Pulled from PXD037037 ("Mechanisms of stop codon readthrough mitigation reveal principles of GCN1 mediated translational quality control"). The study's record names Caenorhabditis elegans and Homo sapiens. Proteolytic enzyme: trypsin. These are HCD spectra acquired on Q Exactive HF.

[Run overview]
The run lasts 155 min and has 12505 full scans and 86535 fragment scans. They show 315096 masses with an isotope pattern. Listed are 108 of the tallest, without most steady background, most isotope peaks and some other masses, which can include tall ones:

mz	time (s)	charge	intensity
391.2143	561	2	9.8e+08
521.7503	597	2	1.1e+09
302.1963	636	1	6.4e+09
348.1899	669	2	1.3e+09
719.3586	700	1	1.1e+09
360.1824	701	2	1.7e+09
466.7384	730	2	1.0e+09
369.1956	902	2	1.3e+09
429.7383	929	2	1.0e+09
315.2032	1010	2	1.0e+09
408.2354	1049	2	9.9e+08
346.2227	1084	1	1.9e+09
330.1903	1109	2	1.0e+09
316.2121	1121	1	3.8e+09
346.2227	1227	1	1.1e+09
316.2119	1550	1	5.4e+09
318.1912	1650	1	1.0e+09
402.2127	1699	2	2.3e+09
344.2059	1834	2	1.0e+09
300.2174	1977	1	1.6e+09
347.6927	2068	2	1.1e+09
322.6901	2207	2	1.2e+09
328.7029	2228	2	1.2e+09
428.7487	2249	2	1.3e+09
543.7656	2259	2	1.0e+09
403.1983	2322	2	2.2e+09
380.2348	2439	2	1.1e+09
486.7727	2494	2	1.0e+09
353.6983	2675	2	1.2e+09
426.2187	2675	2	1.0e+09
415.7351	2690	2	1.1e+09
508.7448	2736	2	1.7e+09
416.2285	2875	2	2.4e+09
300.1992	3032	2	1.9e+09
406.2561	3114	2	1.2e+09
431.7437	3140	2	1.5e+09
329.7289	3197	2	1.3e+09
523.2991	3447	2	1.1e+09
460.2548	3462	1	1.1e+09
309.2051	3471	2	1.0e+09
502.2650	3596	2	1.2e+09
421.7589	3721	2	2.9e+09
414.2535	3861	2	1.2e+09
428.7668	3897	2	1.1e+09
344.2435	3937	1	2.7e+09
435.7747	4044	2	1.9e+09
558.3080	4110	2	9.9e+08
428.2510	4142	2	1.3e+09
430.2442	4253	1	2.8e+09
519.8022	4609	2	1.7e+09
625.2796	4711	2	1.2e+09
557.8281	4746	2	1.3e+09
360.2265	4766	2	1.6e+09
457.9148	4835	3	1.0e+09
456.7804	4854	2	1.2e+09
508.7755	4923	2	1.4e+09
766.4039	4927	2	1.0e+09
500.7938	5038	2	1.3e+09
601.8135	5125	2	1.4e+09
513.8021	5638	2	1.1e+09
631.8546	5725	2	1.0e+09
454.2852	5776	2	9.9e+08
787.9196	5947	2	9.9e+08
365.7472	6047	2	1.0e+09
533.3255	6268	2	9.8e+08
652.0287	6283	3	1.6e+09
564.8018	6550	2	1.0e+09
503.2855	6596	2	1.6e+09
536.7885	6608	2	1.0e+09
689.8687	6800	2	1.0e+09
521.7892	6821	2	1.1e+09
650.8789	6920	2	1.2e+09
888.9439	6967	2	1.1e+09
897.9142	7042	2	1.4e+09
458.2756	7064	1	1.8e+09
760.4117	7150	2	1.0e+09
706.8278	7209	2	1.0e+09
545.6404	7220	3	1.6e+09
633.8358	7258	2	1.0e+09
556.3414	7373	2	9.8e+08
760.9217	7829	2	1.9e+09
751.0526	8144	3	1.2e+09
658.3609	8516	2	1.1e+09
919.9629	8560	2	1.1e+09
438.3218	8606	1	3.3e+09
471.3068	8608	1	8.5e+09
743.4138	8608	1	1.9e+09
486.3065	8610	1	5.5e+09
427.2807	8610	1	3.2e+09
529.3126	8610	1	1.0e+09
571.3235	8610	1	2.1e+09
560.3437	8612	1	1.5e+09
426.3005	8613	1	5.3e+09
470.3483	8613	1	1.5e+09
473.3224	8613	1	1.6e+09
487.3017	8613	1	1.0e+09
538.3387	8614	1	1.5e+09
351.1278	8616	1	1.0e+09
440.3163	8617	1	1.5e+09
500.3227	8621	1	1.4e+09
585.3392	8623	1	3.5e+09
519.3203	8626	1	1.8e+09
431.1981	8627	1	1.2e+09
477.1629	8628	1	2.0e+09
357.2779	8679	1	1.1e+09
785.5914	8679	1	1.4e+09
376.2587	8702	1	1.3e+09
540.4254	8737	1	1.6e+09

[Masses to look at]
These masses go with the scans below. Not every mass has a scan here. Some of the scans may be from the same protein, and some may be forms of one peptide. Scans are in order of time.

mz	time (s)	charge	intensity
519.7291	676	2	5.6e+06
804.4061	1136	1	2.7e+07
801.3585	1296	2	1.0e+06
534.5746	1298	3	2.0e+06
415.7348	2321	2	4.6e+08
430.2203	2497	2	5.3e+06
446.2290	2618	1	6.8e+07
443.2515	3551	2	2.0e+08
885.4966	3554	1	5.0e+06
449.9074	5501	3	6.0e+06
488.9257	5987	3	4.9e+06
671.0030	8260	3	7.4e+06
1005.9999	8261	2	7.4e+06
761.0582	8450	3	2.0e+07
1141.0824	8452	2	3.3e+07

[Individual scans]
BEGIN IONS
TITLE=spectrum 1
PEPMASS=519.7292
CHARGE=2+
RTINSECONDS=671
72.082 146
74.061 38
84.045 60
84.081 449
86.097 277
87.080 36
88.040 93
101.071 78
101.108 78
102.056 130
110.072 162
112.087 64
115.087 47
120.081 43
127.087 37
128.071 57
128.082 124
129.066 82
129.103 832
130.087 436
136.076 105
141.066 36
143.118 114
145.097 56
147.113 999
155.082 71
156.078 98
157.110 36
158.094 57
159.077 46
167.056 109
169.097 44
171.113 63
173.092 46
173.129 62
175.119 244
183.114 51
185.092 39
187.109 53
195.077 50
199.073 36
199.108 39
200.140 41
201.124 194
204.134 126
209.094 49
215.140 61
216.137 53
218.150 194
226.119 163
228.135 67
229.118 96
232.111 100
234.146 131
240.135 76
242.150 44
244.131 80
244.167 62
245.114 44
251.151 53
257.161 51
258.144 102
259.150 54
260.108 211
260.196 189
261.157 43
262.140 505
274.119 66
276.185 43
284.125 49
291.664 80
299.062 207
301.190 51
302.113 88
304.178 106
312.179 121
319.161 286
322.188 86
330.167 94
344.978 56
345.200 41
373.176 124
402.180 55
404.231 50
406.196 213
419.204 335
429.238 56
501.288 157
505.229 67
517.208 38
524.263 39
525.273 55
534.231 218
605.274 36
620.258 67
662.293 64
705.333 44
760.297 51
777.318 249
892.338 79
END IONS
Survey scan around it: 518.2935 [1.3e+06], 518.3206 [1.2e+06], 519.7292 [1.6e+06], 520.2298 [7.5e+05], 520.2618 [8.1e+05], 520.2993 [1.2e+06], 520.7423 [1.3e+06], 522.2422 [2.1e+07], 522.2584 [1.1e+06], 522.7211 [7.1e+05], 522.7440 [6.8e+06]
Peaks accounted for: 147.11 = y1 +K, 262.14 = y2 +D, 505.23 = y5 +AGD, 620.26 = y6 +D, 304.18 = b2 +RF, 419.20 = b3 +N[Deamidated], 534.23 = b4 +D, 605.27 = b5 +A, 662.29 = b6 +G, 777.32 = b7 +D, 892.34 = b8 +D, 129.10 = y1-H2O, 130.09 = y1-NH3, 244.13 = y2-H2O, 245.11 = y2-NH3, 302.11 = y6-NH3(2+), 402.18 = b3-NH3, 517.21 = b4-NH3, 760.30 = b7-NH3, 276.19 = a2, 84.08 = immonium K-NH3, 88.04 = immonium D, 101.11 = immonium K, 112.09 = immonium R-NH3, 120.08 = immonium F
Leading candidate: RFN[Deamidated]DAGDDK
Confidence: confident

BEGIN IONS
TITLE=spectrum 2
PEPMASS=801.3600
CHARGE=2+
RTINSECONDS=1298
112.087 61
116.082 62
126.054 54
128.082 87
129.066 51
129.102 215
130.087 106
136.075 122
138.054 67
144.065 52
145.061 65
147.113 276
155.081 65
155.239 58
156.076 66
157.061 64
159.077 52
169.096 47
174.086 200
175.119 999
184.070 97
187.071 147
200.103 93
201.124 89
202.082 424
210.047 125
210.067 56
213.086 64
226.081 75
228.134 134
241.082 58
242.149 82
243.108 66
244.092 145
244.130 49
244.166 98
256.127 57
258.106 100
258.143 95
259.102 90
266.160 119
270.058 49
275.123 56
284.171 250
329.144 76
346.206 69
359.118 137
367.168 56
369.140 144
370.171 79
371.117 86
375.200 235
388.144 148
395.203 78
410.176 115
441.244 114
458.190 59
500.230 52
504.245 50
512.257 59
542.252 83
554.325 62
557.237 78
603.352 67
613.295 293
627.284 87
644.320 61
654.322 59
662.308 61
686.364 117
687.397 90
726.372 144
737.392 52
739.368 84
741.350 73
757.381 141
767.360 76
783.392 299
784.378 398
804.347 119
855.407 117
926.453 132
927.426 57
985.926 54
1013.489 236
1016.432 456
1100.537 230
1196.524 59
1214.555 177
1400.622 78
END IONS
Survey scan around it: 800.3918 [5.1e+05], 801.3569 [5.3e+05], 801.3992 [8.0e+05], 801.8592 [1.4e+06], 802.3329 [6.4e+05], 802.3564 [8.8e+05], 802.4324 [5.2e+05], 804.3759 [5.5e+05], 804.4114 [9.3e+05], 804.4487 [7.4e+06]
Peaks accounted for: 147.11 = y1 +K, 284.17 = y2 +H, 542.25 = y4 +EE, 613.30 = y5 +A, 726.37 = y6 +I, 855.41 = y7 +E, 926.45 = y8 +A, 1013.49 = y9 +S, 1100.54 = y10 +S, 1214.56 = y11 +N, 1400.62 = y13 +GE, 202.08 = b2 +NS, 259.10 = b3 +G, 388.14 = b4 +E, 129.10 = y1-H2O, 130.09 = y1-NH3, 266.16 = y2-H2O, 395.20 = y3-H2O, 184.07 = b2-H2O, 371.12 = b4-NH3, 174.09 = a2
Leading candidate: NSGENSSAEIAEEHK
Confidence: confident

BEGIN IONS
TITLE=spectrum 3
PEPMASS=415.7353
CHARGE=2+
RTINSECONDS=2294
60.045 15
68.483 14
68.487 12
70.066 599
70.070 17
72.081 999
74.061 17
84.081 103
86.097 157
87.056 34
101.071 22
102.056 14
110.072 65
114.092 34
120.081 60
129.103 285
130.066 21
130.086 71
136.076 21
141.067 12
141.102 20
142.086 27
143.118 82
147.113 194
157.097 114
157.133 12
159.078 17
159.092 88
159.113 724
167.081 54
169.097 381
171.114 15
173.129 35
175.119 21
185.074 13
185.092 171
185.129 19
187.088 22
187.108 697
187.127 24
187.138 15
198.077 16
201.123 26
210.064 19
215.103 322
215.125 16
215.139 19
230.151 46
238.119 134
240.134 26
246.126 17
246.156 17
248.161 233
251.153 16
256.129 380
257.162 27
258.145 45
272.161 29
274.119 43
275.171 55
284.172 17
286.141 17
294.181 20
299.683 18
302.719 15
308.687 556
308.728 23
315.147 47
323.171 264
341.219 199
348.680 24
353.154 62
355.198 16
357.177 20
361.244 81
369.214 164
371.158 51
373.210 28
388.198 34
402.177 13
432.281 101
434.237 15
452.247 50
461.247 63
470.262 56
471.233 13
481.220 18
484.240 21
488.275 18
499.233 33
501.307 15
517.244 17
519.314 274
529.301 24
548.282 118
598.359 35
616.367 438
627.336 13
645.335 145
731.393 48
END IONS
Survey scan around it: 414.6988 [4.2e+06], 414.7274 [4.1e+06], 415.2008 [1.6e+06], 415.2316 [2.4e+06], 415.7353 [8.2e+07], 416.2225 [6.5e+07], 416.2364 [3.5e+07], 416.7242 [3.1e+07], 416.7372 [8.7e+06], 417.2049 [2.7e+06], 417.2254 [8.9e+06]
Peaks accounted for: 147.11 = y1 +K, 248.16 = y2 +T, 361.24 = y3 +I, 432.28 = y4 +A, 519.31 = y5 +S, 616.37 = y6 +P, 308.69 = y6(2+), 731.39 = y7 +D, 215.10 = b2 +VD, 129.10 = y1-H2O, 130.09 = y1-NH3, 230.15 = y2-H2O, 501.31 = y5-H2O, 251.15 = y5-H2O(2+), 598.36 = y6-H2O, 299.68 = y6-H2O(2+), 187.11 = a2, 157.10 = int(PS-CO), 157.13 = int(AI-CO), 167.08 = int(PS-H2O), 185.09 = int(PS), 185.13 = int(AI), 215.14 = int(IT), 238.12 = int(PSA-H2O), 256.13 = int(PSA), 272.16 = int(SAI), 369.21 = int(PSAI), 371.16 = int(DPSA), 373.21 = int(SAIT), 470.26 = int(PSAIT), 60.05 = immonium S, 70.07 = immonium P, 72.08 = immonium V, 74.06 = immonium T, 84.08 = immonium K-NH3, 86.10 = immonium L/I
Leading candidate: VDPSAITK
Confidence: confident

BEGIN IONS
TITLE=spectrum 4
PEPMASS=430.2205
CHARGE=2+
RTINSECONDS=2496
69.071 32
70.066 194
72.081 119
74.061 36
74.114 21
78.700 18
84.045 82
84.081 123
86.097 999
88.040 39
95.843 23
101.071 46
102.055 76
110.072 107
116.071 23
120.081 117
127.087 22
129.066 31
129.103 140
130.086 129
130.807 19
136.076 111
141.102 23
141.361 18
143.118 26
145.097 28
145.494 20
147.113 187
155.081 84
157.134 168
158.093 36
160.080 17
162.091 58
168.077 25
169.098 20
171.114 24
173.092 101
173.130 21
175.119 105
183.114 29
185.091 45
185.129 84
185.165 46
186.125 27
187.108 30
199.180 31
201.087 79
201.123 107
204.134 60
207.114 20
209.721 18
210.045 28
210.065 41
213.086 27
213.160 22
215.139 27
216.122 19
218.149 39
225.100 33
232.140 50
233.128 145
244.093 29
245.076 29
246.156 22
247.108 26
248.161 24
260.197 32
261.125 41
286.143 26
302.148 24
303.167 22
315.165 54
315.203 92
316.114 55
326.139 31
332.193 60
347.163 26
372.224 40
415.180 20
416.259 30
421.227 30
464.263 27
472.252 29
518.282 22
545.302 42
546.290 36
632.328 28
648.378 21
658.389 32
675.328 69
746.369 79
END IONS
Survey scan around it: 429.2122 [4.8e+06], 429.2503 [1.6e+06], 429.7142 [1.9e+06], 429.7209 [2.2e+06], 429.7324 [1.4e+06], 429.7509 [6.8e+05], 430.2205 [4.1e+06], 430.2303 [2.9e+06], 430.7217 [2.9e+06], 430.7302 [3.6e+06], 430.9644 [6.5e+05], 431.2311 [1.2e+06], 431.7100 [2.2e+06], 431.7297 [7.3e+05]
Peaks accounted for: no ion series assigned
Leading candidate: no reliable match

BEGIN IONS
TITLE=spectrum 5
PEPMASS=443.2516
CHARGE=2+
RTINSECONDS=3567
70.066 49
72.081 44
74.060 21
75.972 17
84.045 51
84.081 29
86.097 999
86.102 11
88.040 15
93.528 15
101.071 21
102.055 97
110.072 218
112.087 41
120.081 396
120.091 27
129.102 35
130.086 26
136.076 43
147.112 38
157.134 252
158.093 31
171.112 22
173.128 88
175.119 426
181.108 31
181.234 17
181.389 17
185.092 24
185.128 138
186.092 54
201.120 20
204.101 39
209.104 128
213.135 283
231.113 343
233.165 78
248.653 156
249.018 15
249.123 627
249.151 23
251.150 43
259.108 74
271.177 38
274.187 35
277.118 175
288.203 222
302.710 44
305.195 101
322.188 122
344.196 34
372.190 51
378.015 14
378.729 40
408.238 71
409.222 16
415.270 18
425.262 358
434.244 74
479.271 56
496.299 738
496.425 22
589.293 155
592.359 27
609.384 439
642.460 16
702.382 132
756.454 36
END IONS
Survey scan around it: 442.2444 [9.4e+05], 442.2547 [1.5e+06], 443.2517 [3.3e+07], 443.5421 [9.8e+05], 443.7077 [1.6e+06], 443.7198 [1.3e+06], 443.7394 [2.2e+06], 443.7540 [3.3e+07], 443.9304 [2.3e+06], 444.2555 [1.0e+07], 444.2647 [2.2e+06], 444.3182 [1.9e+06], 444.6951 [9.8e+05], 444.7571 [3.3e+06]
Peaks accounted for: 175.12 = y1 +R, 288.20 = y2 +L, 425.26 = y3 +H, 496.30 = y4 +A, 248.65 = y4(2+), 609.38 = y5 +L, 305.20 = y5(2+), 756.45 = y6 +F, 378.73 = y6(2+), 277.12 = b2 +EF, 158.09 = y1-NH3, 271.18 = y2-NH3, 408.24 = y3-NH3, 479.27 = y4-NH3, 592.36 = y5-NH3, 259.11 = b2-H2O, 372.19 = b3-H2O, 102.06 = a1, 249.12 = a2, 434.24 = p-H2O(2+), 157.13 = int(LA-CO), 181.11 = int(AH-CO), 185.13 = int(LA), 209.10 = int(AH), 251.15 = int(HL), 322.19 = int(LAH), 84.05 = immonium E-H2O, 86.10 = immonium L/I, 110.07 = immonium H, 112.09 = immonium R-NH3, 120.08 = immonium F
Leading candidate: EFLAHLR
Confidence: confident

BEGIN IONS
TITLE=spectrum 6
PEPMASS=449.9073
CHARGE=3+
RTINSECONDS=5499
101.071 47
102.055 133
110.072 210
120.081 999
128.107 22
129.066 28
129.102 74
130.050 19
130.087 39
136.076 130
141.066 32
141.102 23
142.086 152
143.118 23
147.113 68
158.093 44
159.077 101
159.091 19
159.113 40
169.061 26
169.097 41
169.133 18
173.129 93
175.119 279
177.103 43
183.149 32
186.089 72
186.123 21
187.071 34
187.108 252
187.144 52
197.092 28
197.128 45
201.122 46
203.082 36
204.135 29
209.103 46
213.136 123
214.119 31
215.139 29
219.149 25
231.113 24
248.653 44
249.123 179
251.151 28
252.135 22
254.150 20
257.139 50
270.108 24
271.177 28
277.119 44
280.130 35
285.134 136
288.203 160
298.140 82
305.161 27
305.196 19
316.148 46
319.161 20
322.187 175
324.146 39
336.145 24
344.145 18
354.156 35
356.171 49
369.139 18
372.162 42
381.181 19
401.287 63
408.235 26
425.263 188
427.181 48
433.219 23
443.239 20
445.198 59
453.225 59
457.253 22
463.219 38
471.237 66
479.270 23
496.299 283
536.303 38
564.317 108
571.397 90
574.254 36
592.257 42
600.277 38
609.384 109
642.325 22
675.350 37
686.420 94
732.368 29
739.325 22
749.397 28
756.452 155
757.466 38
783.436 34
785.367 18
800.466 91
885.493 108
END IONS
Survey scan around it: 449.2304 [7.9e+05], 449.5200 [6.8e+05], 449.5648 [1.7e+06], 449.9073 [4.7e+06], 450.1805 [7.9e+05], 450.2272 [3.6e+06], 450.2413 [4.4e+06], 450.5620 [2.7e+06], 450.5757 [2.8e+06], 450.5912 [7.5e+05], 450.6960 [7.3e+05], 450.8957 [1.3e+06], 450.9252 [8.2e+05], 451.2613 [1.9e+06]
Compared with scan 5, this peptide measures about 462.21 Da heavier. Shared peaks include that scan's y1, y2, y3, y4, y4(2+), y5, y5(2+) and y6. Moved by the same mass: that scan's b2 to 739.33 (b5 here).
Peaks accounted for: 175.12 = y1 +R, 288.20 = y2 +L, 425.26 = y3 +H, 213.14 = y3(2+), 496.30 = y4 +A, 248.65 = y4(2+), 609.38 = y5 +L, 305.20 = y5(2+), 756.45 = y6 +F, 885.49 = y7 +E, 536.30 = y8(2+) +K[Carboxymethyl], 277.12 = b2 +FE, 463.22 = b3 +K[Carboxymethyl], 592.26 = b4 +E, 739.33 = b5 +F, 158.09 = y1-NH3, 271.18 = y2-NH3, 408.24 = y3-NH3, 479.27 = y4-NH3, 574.25 = b4-H2O, 453.23 = b7-H2O(2+), 249.12 = a2, 209.10 = int(AH), 251.15 = int(HL), 322.19 = int(LAH), 102.06 = immonium E, 110.07 = immonium H, 120.08 = immonium F
Leading candidate: FEK[Carboxymethyl]EFLAHLR
Confidence: likely

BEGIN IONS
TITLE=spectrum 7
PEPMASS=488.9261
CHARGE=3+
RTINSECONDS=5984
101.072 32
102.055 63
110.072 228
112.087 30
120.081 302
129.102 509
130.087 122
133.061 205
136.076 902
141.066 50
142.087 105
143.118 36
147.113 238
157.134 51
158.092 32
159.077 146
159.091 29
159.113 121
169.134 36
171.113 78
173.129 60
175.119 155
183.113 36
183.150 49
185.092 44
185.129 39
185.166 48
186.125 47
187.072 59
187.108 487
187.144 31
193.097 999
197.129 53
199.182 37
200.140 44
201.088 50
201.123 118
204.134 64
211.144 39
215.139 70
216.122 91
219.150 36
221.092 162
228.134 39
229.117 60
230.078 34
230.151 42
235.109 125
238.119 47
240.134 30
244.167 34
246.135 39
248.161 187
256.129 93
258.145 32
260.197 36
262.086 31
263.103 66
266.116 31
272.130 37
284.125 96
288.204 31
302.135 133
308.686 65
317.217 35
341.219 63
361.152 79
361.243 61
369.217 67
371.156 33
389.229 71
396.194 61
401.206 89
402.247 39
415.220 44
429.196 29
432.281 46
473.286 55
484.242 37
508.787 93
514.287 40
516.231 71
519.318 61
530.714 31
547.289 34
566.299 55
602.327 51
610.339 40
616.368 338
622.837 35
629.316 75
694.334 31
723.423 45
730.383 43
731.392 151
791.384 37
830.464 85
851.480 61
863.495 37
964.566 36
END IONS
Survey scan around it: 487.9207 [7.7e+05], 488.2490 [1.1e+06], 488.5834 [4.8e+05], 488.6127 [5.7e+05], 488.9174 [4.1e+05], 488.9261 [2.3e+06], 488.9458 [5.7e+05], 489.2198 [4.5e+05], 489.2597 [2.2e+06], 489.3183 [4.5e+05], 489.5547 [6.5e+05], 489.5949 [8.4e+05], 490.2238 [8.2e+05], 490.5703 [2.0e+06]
Relative to scan 3, the neutral mass is about 634.30 Da heavier. Shared peaks include that scan's y1, y2, y3, y4, y5, y6, y6(2+) and y7.
Peaks accounted for: 147.11 = y1 +K, 248.16 = y2 +T, 361.24 = y3 +I, 432.28 = y4 +A, 519.32 = y5 +S, 616.37 = y6 +P, 308.69 = y6(2+), 731.39 = y7 +D, 830.46 = y8 +V, 508.79 = y9(2+) +K[Carboxymethyl], 566.30 = y10(2+) +D, 622.84 = y11(2+) +L, 221.09 = b2 +GY, 129.10 = y1-H2O, 130.09 = y1-NH3, 230.15 = y2-H2O, 193.10 = a2, 238.12 = int(PSA-H2O), 256.13 = int(PSA), 369.22 = int(PSAI), 371.16 = int(DPSA), 401.21 = int(DK[Carboxymethyl]V), 415.22 = int(LDK[Carboxymethyl]), 514.29 = int(LDK[Carboxymethyl]V), 516.23 = int(DK[Carboxymethyl]VD), 136.08 = immonium Y
Leading candidate: GYLDK[Carboxymethyl]VDPSAITK
Confidence: likely

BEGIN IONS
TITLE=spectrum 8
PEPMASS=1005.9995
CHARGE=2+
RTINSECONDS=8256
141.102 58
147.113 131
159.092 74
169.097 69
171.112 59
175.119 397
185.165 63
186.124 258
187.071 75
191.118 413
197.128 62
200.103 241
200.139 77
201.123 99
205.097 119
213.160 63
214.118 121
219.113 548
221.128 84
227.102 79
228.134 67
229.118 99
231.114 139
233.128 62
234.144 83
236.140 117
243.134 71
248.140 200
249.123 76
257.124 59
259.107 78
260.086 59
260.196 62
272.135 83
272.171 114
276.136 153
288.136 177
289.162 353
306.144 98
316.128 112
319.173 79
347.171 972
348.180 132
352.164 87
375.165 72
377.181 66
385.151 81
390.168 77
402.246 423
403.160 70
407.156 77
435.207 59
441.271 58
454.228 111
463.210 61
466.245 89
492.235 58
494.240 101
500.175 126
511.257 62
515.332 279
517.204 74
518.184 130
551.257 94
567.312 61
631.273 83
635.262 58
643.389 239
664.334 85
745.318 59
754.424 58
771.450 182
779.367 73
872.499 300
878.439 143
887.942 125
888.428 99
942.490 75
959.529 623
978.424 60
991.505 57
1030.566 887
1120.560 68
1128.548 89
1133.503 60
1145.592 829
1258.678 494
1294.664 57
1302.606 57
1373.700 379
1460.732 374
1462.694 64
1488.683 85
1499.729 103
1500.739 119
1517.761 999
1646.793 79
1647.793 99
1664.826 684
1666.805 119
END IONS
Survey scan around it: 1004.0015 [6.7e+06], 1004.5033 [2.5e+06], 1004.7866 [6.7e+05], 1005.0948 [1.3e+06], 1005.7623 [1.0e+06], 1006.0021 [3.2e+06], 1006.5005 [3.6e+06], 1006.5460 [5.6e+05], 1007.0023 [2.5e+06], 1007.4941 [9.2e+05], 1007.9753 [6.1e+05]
Peaks accounted for: 175.12 = y1 +R, 289.16 = y2 +N, 402.25 = y3 +L, 515.33 = y4 +L, 643.39 = y5 +Q, 771.45 = y6 +Q, 872.50 = y7 +T, 959.53 = y8 +S, 1030.57 = y9 +A, 1145.59 = y10 +D, 1258.68 = y11 +L, 1373.70 = y12 +D, 1460.73 = y13 +S, 1517.76 = y14 +G, 1664.83 = y15 +F, 219.11 = b2 +FA, 347.17 = b3 +Q, 494.24 = b4 +F, 551.26 = b5 +G, 272.14 = y2-NH3, 754.42 = y6-NH3, 1500.74 = y14-NH3, 1647.79 = y15-NH3, 887.94 = y16-H2O(2+), 888.43 = y16-NH3(2+), 191.12 = a2, 319.17 = a3, 466.25 = a4, 187.07 = int(DA), 200.10 = int(AQ), 200.14 = int(LN-CO), 201.12 = int(DL-CO), 205.10 = int(FG), 228.13 = int(LN), 229.12 = int(DL), 248.14 = int(QF-CO), 257.12 = int(QQ), 260.09 = int(GSD), 276.14 = int(QF), 407.16 = int(FGSD)
Leading candidate: FAQFGSDLDASTQQLLNR
Confidence: confident

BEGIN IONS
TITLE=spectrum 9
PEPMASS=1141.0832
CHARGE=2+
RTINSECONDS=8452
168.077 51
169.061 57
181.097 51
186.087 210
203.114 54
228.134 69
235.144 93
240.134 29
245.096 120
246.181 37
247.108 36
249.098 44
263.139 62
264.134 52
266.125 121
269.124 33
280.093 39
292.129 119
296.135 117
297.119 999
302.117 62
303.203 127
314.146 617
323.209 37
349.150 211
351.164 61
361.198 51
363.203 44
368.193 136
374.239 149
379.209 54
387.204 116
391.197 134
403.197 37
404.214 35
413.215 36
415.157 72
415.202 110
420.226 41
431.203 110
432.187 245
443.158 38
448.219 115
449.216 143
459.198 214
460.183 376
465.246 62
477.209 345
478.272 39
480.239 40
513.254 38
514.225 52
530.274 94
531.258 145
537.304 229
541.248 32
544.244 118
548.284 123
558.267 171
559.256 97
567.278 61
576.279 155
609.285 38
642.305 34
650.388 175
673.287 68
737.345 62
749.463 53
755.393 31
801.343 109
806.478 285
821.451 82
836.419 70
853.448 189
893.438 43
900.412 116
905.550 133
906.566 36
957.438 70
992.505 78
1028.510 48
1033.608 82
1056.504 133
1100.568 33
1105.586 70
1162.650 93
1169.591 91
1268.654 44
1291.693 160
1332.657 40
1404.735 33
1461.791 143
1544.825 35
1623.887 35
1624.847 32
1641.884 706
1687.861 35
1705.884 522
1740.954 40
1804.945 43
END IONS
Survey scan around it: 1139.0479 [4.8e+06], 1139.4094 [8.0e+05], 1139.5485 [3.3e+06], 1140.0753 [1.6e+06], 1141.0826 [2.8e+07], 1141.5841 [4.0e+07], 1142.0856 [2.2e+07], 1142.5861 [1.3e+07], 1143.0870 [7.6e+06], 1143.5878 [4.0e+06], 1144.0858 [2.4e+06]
Peaks accounted for: 246.18 = y2 +VK, 303.20 = y3 +G, 374.24 = y4 +A, 537.30 = y5 +Y, 650.39 = y6 +I, 749.46 = y7 +V, 806.48 = y8 +G, 905.55 = y9 +V, 1033.61 = y10 +Q, 1162.65 = y11 +E, 1291.69 = y12 +E, 1461.79 = y14 +GI, 1705.88 = y16 +PM[Oxidation], 853.45 = y16(2+), 1804.95 = y17 +V, 186.09 = b2 +QG, 314.15 = b3 +Q, 477.21 = b4 +Y, 576.28 = b5 +V, 1544.83 = y15-CH4SO, 1641.88 = y16-CH4SO, 1687.86 = y16-H2O, 821.45 = y16-CH4SO(2+), 1740.95 = y17-CH4SO, 168.08 = b2-H2O, 169.06 = b2-NH3, 296.14 = b3-H2O, 297.12 = b3-NH3, 459.20 = b4-H2O, 460.18 = b4-NH3, 558.27 = b5-H2O, 559.26 = b5-NH3, 449.22 = a4, 548.28 = a5, 228.13 = int(QV), 235.14 = int(YV-CO), 245.10 = int(PM[Oxidation]), 263.14 = int(YV), 264.13 = int(QY-CO), 292.13 = int(QY), 302.12 = int(PM[Oxidation]G), 349.15 = int(GQY), 391.20 = int(QYV), 415.20 = int(PM[Oxidation]GI), 448.22 = int(GQYV), 544.24 = int(PM[Oxidation]GIE), 673.29 = int(PM[Oxidation]GIEE)
Leading candidate: QGQYVPM[Oxidation]GIEEQVGVIYAGVK
Confidence: confident

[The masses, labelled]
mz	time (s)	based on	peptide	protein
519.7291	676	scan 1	RFN[Deamidated]DAGDDK	atp-1
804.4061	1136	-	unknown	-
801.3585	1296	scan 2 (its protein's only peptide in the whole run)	NSGENSSAEIAEEHK	C03H5.3 (rests on one peptide)
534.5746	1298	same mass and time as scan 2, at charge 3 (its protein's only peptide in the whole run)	NSGENSSAEIAEEHK	C03H5.3 (rests on one peptide)
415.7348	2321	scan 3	VDPSAITK	atp-1
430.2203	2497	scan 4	unknown	-
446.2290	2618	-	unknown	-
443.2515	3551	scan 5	EFLAHLR	atp-1
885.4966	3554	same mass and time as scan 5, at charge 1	EFLAHLR	atp-1
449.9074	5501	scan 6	FEK[Carboxymethyl]EFLAHLR (uncertain)	atp-1, if the peptide is right
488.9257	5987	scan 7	GYLDK[Carboxymethyl]VDPSAITK (uncertain)	atp-1, if the peptide is right
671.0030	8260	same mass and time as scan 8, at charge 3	FAQFGSDLDASTQQLLNR	atp-1
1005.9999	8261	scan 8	FAQFGSDLDASTQQLLNR	atp-1
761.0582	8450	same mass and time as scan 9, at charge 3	QGQYVPM[Oxidation]GIEEQVGVIYAGVK	atp-1
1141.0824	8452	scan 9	QGQYVPM[Oxidation]GIEEQVGVIYAGVK	atp-1

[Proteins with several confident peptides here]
- Scans 1, 3, 5, 8 and 9: 5 peptides of ATP synthase subunit alpha, mitochondrial (atp-1, Q9XXK1). These scans cover residues 216-224, 431-448, 458-478, 484-491 and 495-501 of its 538 residues. Scans 6 and 7 may belong here too.